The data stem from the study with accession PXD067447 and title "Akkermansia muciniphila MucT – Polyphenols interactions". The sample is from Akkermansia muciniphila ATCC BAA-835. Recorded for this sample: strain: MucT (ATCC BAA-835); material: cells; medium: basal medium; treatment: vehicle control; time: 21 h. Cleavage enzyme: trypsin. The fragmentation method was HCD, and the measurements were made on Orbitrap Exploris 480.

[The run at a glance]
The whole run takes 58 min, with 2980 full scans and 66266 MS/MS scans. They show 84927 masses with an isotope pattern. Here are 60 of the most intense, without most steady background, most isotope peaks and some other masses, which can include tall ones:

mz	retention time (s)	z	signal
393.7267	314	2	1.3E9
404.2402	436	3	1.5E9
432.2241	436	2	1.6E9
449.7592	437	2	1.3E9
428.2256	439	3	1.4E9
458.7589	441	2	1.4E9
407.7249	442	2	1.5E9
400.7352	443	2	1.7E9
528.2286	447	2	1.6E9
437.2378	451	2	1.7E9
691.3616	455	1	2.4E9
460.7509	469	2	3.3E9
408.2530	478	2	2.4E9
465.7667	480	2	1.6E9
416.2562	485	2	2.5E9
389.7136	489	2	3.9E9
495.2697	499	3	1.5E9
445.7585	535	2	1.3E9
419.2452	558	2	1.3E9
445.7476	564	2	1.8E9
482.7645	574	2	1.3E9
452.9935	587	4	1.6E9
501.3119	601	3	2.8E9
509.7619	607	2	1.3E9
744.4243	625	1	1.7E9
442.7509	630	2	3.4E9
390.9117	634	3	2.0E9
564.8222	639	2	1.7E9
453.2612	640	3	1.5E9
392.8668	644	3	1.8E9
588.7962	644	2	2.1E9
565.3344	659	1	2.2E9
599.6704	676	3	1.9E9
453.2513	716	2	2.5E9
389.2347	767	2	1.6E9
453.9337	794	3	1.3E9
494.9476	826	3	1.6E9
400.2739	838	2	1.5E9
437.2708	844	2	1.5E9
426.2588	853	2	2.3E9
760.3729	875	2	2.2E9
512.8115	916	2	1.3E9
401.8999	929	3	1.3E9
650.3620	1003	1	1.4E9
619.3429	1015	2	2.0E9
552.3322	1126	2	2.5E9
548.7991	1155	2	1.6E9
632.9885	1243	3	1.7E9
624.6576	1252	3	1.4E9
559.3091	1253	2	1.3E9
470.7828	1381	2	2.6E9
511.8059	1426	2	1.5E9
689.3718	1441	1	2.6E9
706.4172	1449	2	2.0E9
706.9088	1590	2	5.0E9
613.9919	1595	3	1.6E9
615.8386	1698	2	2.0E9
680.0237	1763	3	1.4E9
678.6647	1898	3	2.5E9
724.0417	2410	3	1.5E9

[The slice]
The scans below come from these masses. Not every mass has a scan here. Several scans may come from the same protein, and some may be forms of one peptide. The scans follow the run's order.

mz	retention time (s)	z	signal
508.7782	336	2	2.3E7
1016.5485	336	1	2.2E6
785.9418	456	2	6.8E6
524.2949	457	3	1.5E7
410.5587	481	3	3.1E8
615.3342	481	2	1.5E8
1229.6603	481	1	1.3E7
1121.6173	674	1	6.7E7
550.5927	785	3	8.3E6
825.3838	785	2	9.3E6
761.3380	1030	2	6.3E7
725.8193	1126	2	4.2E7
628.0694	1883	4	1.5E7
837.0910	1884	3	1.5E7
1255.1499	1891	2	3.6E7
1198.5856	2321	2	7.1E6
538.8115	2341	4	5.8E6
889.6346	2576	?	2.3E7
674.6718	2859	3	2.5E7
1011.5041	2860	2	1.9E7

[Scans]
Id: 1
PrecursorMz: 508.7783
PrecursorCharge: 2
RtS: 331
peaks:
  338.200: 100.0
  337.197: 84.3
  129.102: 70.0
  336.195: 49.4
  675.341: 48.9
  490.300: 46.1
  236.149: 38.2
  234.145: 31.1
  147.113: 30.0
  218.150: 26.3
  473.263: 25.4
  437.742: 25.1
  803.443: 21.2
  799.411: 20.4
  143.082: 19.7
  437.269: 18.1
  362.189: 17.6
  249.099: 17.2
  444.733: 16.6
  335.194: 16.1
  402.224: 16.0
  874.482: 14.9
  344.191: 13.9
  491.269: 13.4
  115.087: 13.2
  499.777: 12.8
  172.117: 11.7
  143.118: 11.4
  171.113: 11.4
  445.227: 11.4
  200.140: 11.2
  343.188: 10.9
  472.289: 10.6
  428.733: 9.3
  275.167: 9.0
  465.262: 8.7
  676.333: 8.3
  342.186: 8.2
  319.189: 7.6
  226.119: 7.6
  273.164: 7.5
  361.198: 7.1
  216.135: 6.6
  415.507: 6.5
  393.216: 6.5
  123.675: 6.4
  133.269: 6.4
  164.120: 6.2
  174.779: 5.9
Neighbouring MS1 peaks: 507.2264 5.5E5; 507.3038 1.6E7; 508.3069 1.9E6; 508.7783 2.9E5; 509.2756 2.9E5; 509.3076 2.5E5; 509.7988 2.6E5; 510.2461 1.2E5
Peak labels:
- 115.09: a2+
- 129.10: y1-H2O+
- 143.08: b2+
- 147.11: y1+
- 200.14: y2-H2O+
- 218.15: y2+
- 393.22: y7-H2O++
- 402.22: y7++
- 428.73: y8-H2O++
- 437.74: y8++
- 473.26: y9++
- 499.78: precursor-H2O++
- 675.34: y6+
- 799.41: b8+
- 803.44: y7+
- 874.48: y8+
Top candidate: AAAKADRDAK
Chance of being right: 0.99
Next best: n/a
From: Elongation factor Ts (tsf, B2UPX5)

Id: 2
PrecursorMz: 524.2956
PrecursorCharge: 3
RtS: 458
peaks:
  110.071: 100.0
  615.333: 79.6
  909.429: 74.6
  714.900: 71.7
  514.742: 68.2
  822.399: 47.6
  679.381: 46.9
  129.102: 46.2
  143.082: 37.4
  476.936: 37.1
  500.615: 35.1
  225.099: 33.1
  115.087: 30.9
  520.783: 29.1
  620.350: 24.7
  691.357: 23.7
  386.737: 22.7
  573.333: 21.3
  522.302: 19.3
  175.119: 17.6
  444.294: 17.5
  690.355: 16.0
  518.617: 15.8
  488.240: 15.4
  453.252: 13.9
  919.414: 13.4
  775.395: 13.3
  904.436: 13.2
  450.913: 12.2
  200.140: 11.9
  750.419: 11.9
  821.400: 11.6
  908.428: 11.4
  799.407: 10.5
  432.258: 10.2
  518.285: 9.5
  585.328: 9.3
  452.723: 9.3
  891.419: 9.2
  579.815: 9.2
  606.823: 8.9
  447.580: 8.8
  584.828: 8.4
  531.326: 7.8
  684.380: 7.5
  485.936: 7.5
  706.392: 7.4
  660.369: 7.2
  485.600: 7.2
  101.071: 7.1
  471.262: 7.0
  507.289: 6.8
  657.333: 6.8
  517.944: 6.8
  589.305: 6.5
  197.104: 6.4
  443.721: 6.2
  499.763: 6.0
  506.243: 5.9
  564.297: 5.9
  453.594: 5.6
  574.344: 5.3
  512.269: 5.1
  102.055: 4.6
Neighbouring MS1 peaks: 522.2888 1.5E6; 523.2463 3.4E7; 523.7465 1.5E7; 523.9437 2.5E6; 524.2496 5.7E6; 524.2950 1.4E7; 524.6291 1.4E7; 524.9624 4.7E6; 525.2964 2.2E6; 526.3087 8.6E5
Compared with scan 1, this peptide measures about 554.32 Da heavier. Recurring here: that scan's b2+ and b8+. Moved by the same mass, divided by the ion's charge: scan 1's y7++ to 679.38 (y12++ here), y8++ to 714.90 (y13++ here), y9++ to 750.42 (y14++ here).
Peak labels:
- 102.06: imm. E
- 115.09: a2+
- 143.08: b2+
- 175.12: y1+
- 386.74: y7++
- 444.29: y4+
- 476.94: y13+++
- 500.62: y14+++
- 518.29: precursor-H2O+++
- 518.62: precursor-NH3+++
- 522.30: y9++
- 564.30: b11++
- 573.33: y5+
- 579.82: y10++
- 606.82: y11-NH3++
- 615.33: y11++
- 679.38: y12++
- 684.38: b7+
- 706.39: y13-NH3++
- 714.90: y13++
- 750.42: y14++
- 799.41: b8+
Top candidate: AAAKADRDAKEGVIR
Chance of being right: 0.99
Next best: n/a
From: Elongation factor Ts (tsf, B2UPX5)

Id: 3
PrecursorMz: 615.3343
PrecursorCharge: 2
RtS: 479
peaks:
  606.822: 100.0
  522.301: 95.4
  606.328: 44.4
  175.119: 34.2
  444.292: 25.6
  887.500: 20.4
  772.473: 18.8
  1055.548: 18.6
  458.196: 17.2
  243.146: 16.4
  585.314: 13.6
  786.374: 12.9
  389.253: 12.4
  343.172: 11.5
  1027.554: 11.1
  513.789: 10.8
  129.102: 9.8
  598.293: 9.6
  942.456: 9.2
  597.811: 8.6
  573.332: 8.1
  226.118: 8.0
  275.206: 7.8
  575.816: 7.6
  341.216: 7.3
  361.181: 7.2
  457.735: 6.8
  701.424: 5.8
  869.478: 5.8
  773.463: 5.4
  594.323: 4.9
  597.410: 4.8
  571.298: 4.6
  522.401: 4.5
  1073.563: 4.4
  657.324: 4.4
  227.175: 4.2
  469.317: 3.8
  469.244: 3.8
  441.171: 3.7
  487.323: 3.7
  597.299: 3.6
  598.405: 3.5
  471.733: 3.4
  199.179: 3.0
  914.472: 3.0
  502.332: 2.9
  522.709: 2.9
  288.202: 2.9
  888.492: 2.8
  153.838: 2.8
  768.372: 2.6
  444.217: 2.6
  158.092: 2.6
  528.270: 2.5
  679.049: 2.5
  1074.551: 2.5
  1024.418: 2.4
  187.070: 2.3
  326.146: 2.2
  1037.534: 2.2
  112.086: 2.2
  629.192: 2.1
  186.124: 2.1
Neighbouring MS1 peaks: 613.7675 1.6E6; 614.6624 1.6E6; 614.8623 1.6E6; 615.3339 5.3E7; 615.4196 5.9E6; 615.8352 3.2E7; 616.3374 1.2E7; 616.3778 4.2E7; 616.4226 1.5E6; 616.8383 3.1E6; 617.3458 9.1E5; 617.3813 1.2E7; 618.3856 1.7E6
Compared with scan 2, this peptide measures about 341.21 Da lighter. Recurring here: that scan's y1+, y4+, y5+ and y9++. Moved by the same mass: scan 2's b7+ to 343.17 (b3+ here), b8+ to 458.20 (b4+ here).
Peak labels:
- 112.09: imm. R-NH3
- 158.09: y1-NH3+
- 175.12: y1+
- 187.07: b2+
- 288.20: y2+
- 326.15: b3-NH3+
- 343.17: b3+
- 441.17: b4-NH3+
- 444.29: y4+
- 458.20: b4+
- 471.73: b9++
- 513.79: y9-NH3++
- 522.30: y9++
- 528.27: b10++
- 571.30: y10-NH3++
- 573.33: y5+
- 606.33: precursor-H2O++
- 606.82: precursor-NH3++
- 657.32: b6+
- 701.42: y6+
- 768.37: b7-H2O+
- 772.47: y7+
- 786.37: b7+
- 869.48: y8-H2O+
- 887.50: y8+
- 942.46: b9+
- 1027.55: a10+
- 1037.53: b10-H2O+
- 1055.55: b10+
Top candidate: ADRDAKEGVIR
Chance of being right: 0.99
Next best: n/a
From: Elongation factor Ts (tsf, B2UPX5)

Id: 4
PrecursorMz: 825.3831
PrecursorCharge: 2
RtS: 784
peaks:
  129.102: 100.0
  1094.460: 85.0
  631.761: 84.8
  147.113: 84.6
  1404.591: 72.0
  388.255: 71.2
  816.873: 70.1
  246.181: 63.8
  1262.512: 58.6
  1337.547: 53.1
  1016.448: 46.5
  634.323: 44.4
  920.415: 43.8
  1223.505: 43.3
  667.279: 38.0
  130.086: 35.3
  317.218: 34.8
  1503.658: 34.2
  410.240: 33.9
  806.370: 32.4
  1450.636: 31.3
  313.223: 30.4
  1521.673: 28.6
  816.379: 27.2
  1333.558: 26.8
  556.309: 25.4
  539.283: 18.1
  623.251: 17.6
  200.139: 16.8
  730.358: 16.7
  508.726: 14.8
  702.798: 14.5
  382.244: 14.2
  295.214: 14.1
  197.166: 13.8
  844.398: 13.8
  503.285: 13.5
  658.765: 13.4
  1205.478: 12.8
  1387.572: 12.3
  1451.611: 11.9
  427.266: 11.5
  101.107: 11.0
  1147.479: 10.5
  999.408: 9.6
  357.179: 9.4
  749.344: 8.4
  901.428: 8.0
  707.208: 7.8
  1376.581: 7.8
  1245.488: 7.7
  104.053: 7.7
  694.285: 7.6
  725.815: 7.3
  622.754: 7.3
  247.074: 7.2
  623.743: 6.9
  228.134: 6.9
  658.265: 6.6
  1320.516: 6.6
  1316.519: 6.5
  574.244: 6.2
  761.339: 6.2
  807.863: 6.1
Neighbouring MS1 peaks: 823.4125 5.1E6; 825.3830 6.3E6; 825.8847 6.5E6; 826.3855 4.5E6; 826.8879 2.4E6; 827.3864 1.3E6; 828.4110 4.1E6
Peak labels:
- 101.11: a1+
- 104.05: imm. M
- 129.10: y1-H2O+
- 130.09: y1-NH3+
- 147.11: y1+
- 200.14: b2+
- 228.13: int(LN)
- 246.18: y2+
- 247.07: int(DM)
- 295.21: b3-H2O+
- 313.22: b3+
- 317.22: y3+
- 357.18: int(LNE)
- 388.26: y4+
- 410.24: b4-NH3+
- 427.27: b4+
- 503.29: y5+
- 508.73: b9++
- 539.28: b5-NH3+
- 556.31: b5+
- 574.24: b10++
- 622.75: b11-H2O++
- 623.25: b11-NH3++
- 631.76: b11++
- 634.32: y6+
- 658.77: b12-NH3++
- 667.28: b12++
- 694.29: b13-NH3++
- 702.80: b13++
- 725.82: y13++
- 730.36: b6+
- 749.34: y7+
- 761.34: y14++
- 806.37: y8+
- 816.38: precursor-H2O++
- 816.87: precursor-NH3++
- 844.40: b7+
- 901.43: b8+
- 920.42: y9+
- 1016.45: b9+
- 1094.46: y10+
- 1147.48: b10+
- 1223.51: y11+
- 1245.49: b11-NH3+
- 1262.51: b11+
- 1316.52: b12-NH3+
- 1320.52: y12-NH3+
- 1333.56: b12+
- 1337.55: y12+
- 1387.57: b13-NH3+
- 1404.59: b13+
- 1450.64: y13+
- 1503.66: b14+
- 1521.67: y14+
Top candidate: KALNEC[Propionamide]NGDMDAAVK
Chance of being right: 0.90
Next best: n/a
From: Elongation factor Ts (tsf, B2UPX5)

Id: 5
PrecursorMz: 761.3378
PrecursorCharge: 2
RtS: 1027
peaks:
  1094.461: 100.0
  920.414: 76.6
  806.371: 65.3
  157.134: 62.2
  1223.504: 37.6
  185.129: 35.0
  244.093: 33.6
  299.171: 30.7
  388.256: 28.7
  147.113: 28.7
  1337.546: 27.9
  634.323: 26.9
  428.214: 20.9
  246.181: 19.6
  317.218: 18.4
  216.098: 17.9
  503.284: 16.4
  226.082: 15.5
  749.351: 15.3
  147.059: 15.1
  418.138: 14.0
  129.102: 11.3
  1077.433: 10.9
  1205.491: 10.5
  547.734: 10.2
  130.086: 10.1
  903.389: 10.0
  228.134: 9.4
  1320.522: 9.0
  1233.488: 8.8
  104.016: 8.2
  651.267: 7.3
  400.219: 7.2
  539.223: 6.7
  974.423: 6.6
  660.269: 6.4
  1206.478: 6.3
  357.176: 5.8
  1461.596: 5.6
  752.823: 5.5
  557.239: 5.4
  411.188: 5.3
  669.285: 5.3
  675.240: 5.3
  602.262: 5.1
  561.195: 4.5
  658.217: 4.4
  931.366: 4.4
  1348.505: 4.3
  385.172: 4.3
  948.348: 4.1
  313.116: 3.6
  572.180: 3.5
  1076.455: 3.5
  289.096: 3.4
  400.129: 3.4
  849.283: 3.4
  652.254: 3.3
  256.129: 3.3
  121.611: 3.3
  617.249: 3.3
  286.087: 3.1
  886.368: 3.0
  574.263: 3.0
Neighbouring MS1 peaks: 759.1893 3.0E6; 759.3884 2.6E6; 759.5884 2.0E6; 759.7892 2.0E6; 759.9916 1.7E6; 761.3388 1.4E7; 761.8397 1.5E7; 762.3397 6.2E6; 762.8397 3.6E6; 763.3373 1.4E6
Relative to scan 4, the neutral mass is about 128.09 Da lighter. Shared peaks include scan 4's y5+, y6+, y7+, y8+, y9+, y10+, y11+ and y12+. Shifted by that mass: scan 4's b3+ to 185.13 (b2+ here), b4+ to 299.17 (b3+ here), b5+ to 428.21 (b4+ here), b6+ to 602.26 (b5+ here).
Peak labels:
- 129.10: y1-H2O+
- 130.09: y1-NH3+
- 147.11: y1+
- 157.13: a2+
- 185.13: b2+
- 216.10: int(NE-CO)
- 226.08: int(NE-H2O)
- 228.13: int(LN)
- 244.09: int(NE)
- 246.18: y2+
- 289.10: int(C[Propionamide]N)
- 299.17: b3+
- 317.22: y3+
- 357.18: int(LNE)
- 388.26: y4+
- 400.13: int(NEC[Propionamide]-H2O)
- 400.22: a4+
- 411.19: b4-NH3+
- 418.14: int(NEC[Propionamide])
- 428.21: b4+
- 503.28: y5+
- 539.22: y10-NH3++
- 547.73: y10++
- 574.26: a5+
- 602.26: b5+
- 634.32: y6+
- 660.27: y12-H2O++
- 749.35: y7+
- 752.82: precursor-NH3++
- 806.37: y8+
- 903.39: y9-NH3+
- 920.41: y9+
- 1076.46: y10-H2O+
- 1077.43: y10-NH3+
- 1094.46: y10+
- 1205.49: y11-H2O+
- 1206.48: y11-NH3+
- 1223.50: y11+
- 1320.52: y12-NH3+
- 1337.55: y12+
Top candidate: ALNEC[Propionamide]NGDMDAAVK
Chance of being right: 0.90
Next best: n/a
From: Elongation factor Ts (tsf, B2UPX5)

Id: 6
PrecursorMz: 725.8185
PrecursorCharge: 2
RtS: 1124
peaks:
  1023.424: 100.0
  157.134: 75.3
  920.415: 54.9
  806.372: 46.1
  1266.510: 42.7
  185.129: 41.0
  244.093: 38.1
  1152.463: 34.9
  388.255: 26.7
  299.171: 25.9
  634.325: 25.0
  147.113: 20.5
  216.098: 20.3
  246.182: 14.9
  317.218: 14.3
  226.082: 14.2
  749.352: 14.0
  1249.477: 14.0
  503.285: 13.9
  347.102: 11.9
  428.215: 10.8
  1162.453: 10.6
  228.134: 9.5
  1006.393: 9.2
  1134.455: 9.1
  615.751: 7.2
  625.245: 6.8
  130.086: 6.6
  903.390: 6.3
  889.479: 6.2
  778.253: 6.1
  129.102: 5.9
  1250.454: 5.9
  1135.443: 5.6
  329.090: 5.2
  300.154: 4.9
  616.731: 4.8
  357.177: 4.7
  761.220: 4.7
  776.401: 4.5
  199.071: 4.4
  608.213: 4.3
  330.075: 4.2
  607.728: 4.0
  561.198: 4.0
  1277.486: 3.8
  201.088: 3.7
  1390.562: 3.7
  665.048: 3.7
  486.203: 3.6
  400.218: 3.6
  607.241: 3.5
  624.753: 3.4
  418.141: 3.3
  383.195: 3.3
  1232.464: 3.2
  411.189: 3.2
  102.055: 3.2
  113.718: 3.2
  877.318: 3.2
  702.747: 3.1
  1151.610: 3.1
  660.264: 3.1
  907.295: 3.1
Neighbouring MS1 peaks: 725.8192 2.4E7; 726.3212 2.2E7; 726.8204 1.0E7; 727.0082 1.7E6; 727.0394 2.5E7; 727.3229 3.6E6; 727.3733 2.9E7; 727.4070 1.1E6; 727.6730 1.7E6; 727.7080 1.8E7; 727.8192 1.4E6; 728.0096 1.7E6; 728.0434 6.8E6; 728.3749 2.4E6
Compared with scan 5, the neutral mass is about 71.04 Da lighter. Recurring here: that scan's y2+, y3+, y4+, y5+, y6+, y7+, y8+ and y9+. Shifted by that mass: that scan's y10+ to 1023.42, y11+ to 1152.46, y12+ to 1266.51.
Peak labels:
- 102.06: imm. E
- 129.10: y1-H2O+
- 130.09: y1-NH3+
- 147.11: y1+
- 157.13: a2+
- 185.13: b2+
- 216.10: int(NE-CO)
- 226.08: int(NE-H2O)
- 228.13: int(LN)
- 244.09: int(NE)
- 246.18: y2+
- 299.17: b3+
- 317.22: y3+
- 329.09: int(NEC-H2O)
- 347.10: int(NEC)
- 357.18: int(LNE)
- 388.26: y4+
- 400.22: a4+
- 411.19: b4-NH3+
- 418.14: int(NGDM)
- 428.22: b4+
- 503.29: y5+
- 624.75: y12-H2O++
- 625.25: y12-NH3++
- 634.33: y6+
- 749.35: y7+
- 806.37: y8+
- 903.39: y9-NH3+
- 920.42: y9+
- 1006.39: y10-NH3+
- 1023.42: y10+
- 1134.46: y11-H2O+
- 1135.44: y11-NH3+
- 1152.46: y11+
- 1249.48: y12-NH3+
- 1266.51: y12+
Top candidate: ALNECNGDMDAAVK
Chance of being right: 0.99
Next best: n/a
From: Elongation factor Ts (tsf, B2UPX5)

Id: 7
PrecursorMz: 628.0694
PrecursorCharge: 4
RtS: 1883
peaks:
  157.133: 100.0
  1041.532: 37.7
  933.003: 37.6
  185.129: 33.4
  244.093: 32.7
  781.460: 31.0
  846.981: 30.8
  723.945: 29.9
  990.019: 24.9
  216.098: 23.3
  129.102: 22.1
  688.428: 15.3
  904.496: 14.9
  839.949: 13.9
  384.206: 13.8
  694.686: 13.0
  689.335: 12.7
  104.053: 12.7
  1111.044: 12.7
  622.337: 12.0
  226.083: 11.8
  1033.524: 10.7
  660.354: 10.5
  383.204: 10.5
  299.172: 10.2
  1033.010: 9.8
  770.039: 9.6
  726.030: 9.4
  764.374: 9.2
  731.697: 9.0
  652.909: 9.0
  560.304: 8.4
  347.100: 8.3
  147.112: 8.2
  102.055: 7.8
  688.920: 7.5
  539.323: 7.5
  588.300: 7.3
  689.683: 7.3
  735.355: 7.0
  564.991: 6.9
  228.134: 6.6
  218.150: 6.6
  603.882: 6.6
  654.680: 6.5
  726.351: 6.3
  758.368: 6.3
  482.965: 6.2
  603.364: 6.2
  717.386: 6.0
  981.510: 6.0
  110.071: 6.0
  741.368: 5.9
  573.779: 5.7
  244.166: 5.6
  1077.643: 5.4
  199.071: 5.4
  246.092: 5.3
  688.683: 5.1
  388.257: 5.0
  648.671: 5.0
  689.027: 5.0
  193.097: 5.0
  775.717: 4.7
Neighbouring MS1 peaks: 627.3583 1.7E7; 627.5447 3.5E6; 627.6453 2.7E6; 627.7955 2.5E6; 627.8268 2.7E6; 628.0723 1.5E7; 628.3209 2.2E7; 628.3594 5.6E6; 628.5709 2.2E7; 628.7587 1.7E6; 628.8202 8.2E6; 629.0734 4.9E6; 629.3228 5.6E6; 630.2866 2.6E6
Relative to scan 6, this peptide measures about 1058.63 Da heavier. Shared peaks include scan 6's b2+, b3+ and y1+.
Peak labels:
- 102.06: imm. E
- 104.05: imm. M
- 129.10: y1-H2O+
- 147.11: y1+
- 157.13: a2+
- 185.13: b2+
- 216.10: int(NE-CO)
- 218.15: y2+
- 226.08: int(NE-H2O)
- 228.13: int(LN)
- 244.09: int(NE)
- 299.17: b3+
- 347.10: int(NEC)
- 388.26: y4+
- 482.97: y13+++
- 539.32: y9++
- 564.99: y15+++
- 603.36: y10++
- 622.34: y17+++
- 652.91: y11++
- 660.35: y18+++
- 688.43: y12++
- 694.69: y19+++
- 723.95: y13++
- 775.72: y21+++
- 781.46: y14++
- 846.98: y15++
- 904.50: y16++
- 933.00: y17++
- 981.51: y18-NH3++
- 990.02: y18++
- 1033.01: y19-NH3++
- 1041.53: y19++
- 1077.64: y9+
Top candidate: ALNECNGDMDAAVKYLREKGIAK
Chance of being right: 0.99
Next best: n/a
From: Elongation factor Ts (tsf, B2UPX5)

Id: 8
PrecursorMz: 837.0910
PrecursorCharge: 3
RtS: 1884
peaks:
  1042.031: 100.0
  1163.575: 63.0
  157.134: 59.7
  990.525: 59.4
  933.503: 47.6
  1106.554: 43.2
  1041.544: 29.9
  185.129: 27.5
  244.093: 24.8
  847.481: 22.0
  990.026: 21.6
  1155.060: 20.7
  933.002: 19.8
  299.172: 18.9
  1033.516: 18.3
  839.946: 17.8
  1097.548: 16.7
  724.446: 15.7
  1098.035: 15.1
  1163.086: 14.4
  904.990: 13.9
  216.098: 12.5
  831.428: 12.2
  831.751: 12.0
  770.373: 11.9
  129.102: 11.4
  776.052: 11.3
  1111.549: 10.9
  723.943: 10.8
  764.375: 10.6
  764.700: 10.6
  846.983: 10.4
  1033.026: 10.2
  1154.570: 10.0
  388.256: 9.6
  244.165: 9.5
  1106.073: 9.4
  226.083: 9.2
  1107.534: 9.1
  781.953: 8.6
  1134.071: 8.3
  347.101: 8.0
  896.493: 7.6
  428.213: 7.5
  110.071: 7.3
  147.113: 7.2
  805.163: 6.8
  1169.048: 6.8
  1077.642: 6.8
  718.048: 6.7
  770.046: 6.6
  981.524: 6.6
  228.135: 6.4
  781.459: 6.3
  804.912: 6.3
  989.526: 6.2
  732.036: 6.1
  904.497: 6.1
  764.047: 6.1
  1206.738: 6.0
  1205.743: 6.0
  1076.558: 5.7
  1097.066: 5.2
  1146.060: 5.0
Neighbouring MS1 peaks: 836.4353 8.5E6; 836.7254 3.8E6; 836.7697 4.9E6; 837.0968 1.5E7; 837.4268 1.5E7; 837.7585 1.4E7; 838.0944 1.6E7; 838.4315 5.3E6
The same neutral mass as scan 7, in a different charge state and at about the same time. The peaks in common include scan 7's y9+, y13++, y14++, y15++, y16++, y17++, y18++ and y19++.
Peak labels:
- 129.10: y1-H2O+
- 147.11: y1+
- 157.13: a2+
- 185.13: b2+
- 299.17: b3+
- 347.10: int(NEC)
- 388.26: y4+
- 428.21: b4+
- 723.94: y13++
- 724.45: y13++ M+1
- 781.46: y14++
- 831.43: precursor-NH3+++
- 846.98: y15++
- 904.50: y16++
- 933.00: y17++
- 981.52: y18-NH3++
- 990.03: y18++
- 1033.03: y19-NH3++
- 1041.54: y19++
- 1077.64: y9+
- 1097.55: y20-NH3++
- 1154.57: y21-NH3++
- 1163.09: y21++
- 1205.74: y10+
- 1206.74: y10+ M+1
Top candidate: ALNECNGDMDAAVKYLREKGIAK
Chance of being right: 0.99
Next best: n/a
From: Elongation factor Ts (tsf, B2UPX5)

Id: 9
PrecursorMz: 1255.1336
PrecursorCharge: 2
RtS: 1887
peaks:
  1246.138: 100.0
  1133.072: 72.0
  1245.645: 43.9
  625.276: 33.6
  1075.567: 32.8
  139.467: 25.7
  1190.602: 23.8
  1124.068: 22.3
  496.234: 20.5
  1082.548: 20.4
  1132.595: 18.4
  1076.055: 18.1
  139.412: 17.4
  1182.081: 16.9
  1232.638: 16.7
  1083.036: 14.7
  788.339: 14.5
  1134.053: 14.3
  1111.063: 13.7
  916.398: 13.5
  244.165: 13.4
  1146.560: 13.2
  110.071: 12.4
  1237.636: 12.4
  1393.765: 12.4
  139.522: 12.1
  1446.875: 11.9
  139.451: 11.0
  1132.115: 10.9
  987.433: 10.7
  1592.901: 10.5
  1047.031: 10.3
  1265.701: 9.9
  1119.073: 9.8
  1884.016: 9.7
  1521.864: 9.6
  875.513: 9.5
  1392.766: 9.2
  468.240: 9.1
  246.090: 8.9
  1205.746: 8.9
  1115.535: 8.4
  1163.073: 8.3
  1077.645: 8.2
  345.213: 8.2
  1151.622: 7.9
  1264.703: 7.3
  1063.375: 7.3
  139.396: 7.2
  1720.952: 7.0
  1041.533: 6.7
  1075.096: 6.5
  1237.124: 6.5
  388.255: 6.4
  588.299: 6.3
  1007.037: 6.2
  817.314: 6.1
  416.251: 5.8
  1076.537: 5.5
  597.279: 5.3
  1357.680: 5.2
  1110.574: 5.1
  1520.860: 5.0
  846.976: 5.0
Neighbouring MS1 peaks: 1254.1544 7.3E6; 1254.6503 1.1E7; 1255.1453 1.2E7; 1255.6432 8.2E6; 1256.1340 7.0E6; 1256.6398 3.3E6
Same neutral mass as scan 8, in a different charge state and at about the same time. Shared peaks include scan 8's y4+, y9+, y10+, y15++, y19++ and y21++.
Peak labels:
- 388.26: y4+
- 817.31: b8+
- 846.98: y15++
- 1041.53: y19++
- 1063.38: b10+
- 1077.65: y9+
- 1146.56: b21++
- 1163.07: y21++
- 1182.08: b22++
- 1205.75: y10+
- 1246.14: precursor-H2O++
- 1446.88: y13+
Top candidate: ALNECNGDMDAAVKYLREKGIAK
Chance of being right: 0.90
Next best: n/a
From: Elongation factor Ts (tsf, B2UPX5)

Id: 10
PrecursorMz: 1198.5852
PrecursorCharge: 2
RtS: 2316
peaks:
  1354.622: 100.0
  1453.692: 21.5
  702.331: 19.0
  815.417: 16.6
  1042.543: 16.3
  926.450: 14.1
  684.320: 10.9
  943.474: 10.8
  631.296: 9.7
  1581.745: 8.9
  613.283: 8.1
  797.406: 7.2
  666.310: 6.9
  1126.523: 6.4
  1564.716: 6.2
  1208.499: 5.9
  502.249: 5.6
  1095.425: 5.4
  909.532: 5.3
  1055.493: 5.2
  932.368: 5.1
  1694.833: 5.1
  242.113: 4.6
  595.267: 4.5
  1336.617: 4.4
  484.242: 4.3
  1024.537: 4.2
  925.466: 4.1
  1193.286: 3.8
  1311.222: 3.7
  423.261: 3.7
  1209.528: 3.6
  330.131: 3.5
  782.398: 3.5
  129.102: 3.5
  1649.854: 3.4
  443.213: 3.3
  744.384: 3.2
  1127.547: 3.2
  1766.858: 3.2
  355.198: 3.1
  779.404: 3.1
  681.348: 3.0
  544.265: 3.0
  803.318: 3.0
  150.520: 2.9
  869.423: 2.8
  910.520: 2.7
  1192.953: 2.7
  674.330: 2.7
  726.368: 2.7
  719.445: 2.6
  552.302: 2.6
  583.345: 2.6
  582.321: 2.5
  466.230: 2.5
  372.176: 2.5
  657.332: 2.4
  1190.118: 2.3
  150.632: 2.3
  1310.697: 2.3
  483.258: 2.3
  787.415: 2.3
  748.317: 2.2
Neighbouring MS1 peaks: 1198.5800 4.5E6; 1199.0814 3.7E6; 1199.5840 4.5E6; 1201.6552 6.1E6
Peak labels:
- 129.10: y1-H2O+
- 242.11: b3-H2O+
- 330.13: int(EEA)
- 355.20: b4-H2O+
- 372.18: int(LEE)
- 423.26: y3+
- 443.21: int(LEEA)
- 484.24: b5-H2O+
- 502.25: b5+
- 552.30: y4+
- 613.28: b6-H2O+
- 631.30: b6+
- 681.35: y5+
- 684.32: b7-H2O+
- 702.33: b7+
- 782.40: y6+
- 797.41: b8-H2O+
- 815.42: b8+
- 869.42: y7+
- 925.47: b9-H2O+
- 926.45: y8+
- 943.47: b9+
- 1024.54: b10-H2O+
- 1042.54: b10+
- 1055.49: y9+
- 1126.52: y10+
- 1336.62: y12-H2O+
- 1354.62: y12+
- 1453.69: y13+
- 1564.72: y14-NH3+
- 1581.75: y14+
- 1694.83: y15+
Top candidate: ASTLEEALQVPMAEGSTEEYIK
Chance of being right: 0.99
Next best: n/a
From: Elongation factor Ts (tsf, B2UPX5)

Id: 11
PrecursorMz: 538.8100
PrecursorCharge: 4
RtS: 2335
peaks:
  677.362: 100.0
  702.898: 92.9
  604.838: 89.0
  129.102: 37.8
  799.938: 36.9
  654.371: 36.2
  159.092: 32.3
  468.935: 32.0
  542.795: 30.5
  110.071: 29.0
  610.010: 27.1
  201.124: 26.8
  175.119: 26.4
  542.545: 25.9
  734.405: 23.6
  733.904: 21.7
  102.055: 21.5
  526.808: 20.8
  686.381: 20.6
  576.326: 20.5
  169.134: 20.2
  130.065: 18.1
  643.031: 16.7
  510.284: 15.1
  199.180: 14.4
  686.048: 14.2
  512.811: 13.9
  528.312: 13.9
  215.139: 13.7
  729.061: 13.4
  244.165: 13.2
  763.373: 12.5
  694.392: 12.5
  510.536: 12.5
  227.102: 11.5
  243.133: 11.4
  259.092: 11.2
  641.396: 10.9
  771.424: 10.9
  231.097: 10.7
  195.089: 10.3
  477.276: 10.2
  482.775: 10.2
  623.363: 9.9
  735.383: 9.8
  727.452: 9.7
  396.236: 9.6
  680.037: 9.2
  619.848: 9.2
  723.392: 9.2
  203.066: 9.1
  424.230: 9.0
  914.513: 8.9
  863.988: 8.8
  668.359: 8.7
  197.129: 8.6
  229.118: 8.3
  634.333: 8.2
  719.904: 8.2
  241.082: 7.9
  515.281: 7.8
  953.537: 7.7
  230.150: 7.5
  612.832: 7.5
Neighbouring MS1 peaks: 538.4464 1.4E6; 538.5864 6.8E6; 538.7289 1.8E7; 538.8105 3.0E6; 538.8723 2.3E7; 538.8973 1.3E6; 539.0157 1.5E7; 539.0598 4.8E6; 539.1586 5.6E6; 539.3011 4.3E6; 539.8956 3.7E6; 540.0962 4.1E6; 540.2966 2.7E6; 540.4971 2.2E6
Peak labels:
- 110.07: imm. H
- 129.10: y1-H2O+
- 203.07: b2+
- 244.17: y2+
- 515.28: b10-H2O++
- 528.31: y6+
- 641.40: y7+
- 914.51: b9-H2O+
Top candidate: SDAFKALAKDLTLHIAAAAPK
Chance of being right: 0.60
Next best: anything else, 0.40
From: Elongation factor Ts (tsf, B2UPX5), if the peptide is right

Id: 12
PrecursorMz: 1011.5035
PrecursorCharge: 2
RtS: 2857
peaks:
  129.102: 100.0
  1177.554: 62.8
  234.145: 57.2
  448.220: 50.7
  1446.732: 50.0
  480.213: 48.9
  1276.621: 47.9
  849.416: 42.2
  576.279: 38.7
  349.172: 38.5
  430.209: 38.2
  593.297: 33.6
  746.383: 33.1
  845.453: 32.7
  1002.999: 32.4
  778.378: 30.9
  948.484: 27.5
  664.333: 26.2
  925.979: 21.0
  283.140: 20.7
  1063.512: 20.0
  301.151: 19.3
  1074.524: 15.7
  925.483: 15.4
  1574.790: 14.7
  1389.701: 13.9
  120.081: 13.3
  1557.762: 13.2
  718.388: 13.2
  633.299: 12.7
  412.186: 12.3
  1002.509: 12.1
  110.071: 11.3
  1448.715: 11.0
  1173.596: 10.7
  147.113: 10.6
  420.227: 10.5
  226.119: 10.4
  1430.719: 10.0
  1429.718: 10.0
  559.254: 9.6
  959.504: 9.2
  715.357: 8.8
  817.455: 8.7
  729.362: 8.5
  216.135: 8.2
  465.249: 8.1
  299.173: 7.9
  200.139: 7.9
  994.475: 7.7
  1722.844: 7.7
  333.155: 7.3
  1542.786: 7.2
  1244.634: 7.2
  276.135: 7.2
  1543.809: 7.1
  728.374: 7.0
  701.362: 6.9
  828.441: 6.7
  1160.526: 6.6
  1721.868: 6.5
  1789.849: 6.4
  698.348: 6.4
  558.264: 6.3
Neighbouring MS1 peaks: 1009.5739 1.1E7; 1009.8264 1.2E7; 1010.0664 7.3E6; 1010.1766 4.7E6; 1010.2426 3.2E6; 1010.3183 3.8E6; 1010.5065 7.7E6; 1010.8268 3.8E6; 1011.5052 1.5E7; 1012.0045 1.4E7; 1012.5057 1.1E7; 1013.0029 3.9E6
Peak labels:
- 120.08: imm. F
- 129.10: y1-H2O+
- 147.11: y1+
- 216.14: y2-H2O+
- 234.15: y2+
- 276.14: int(FQ)
- 283.14: b3-H2O+
- 299.17: int(QGL)
- 301.15: b3+
- 333.16: int(FQG)
- 349.17: y3+
- 420.23: a4+
- 430.21: b4-H2O+
- 448.22: b4+
- 480.21: y4+
- 558.26: b5-H2O+
- 559.25: b5-NH3+
- 576.28: b5+
- 593.30: y5+
- 633.30: b6+
- 664.33: y6+
- 715.36: b14++
- 718.39: a7+
- 728.37: b7-H2O+
- 729.36: b7-NH3+
- 746.38: b7+
- 778.38: y7+
- 817.46: a8+
- 845.45: b8+
- 849.42: y8+
- 925.48: y17++
- 925.98: y17++ M+1
- 948.48: y9+
- 959.50: b9+
- 1003.00: precursor-NH3++
- 1063.51: y10+
- 1074.52: b10+
- 1160.53: y11-NH3+
- 1173.60: b11+
- 1177.55: y11+
- 1244.63: b12+
- 1276.62: y12+
- 1389.70: y13+
- 1429.72: b14+
- 1430.72: b14+ M+1
- 1446.73: y14+
- 1542.79: b15+
- 1557.76: y15-NH3+
- 1574.79: y15+
- 1721.87: y16+
Top candidate: GDKFQGLVNDVANALMDSK
Chance of being right: 0.99
Next best: n/a
From: Elongation factor Ts (tsf, B2UPX5)

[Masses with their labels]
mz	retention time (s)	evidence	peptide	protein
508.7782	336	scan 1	AAAKADRDAK	tsf
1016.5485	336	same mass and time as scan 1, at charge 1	AAAKADRDAK	tsf
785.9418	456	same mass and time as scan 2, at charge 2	AAAKADRDAKEGVIR	tsf
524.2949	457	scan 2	AAAKADRDAKEGVIR	tsf
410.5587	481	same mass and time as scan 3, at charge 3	ADRDAKEGVIR	tsf
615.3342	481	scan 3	ADRDAKEGVIR	tsf
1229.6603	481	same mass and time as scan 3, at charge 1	ADRDAKEGVIR	tsf
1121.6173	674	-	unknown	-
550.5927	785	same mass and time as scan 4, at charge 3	KALNEC[Propionamide]NGDMDAAVK	tsf
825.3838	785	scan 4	KALNEC[Propionamide]NGDMDAAVK	tsf
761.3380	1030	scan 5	ALNEC[Propionamide]NGDMDAAVK	tsf
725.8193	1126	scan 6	ALNECNGDMDAAVK	tsf
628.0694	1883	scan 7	ALNECNGDMDAAVKYLREKGIAK	tsf
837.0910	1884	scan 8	ALNECNGDMDAAVKYLREKGIAK	tsf
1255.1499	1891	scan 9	ALNECNGDMDAAVKYLREKGIAK	tsf
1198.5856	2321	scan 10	ASTLEEALQVPMAEGSTEEYIK	tsf
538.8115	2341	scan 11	SDAFKALAKDLTLHIAAAAPK (uncertain)	tsf, if the peptide is right
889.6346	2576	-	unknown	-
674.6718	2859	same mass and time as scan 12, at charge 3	GDKFQGLVNDVANALMDSK	tsf
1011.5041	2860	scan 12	GDKFQGLVNDVANALMDSK	tsf

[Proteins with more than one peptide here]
- Scans 1, 2, 3, 4, 5, 6, 7, 8, 9, 10 and 12: 8 peptides of Elongation factor Ts (tsf, B2UPX5). These scans cover residues 25-63 and 88-128 of its 292 residues. Scan 11 may belong here too.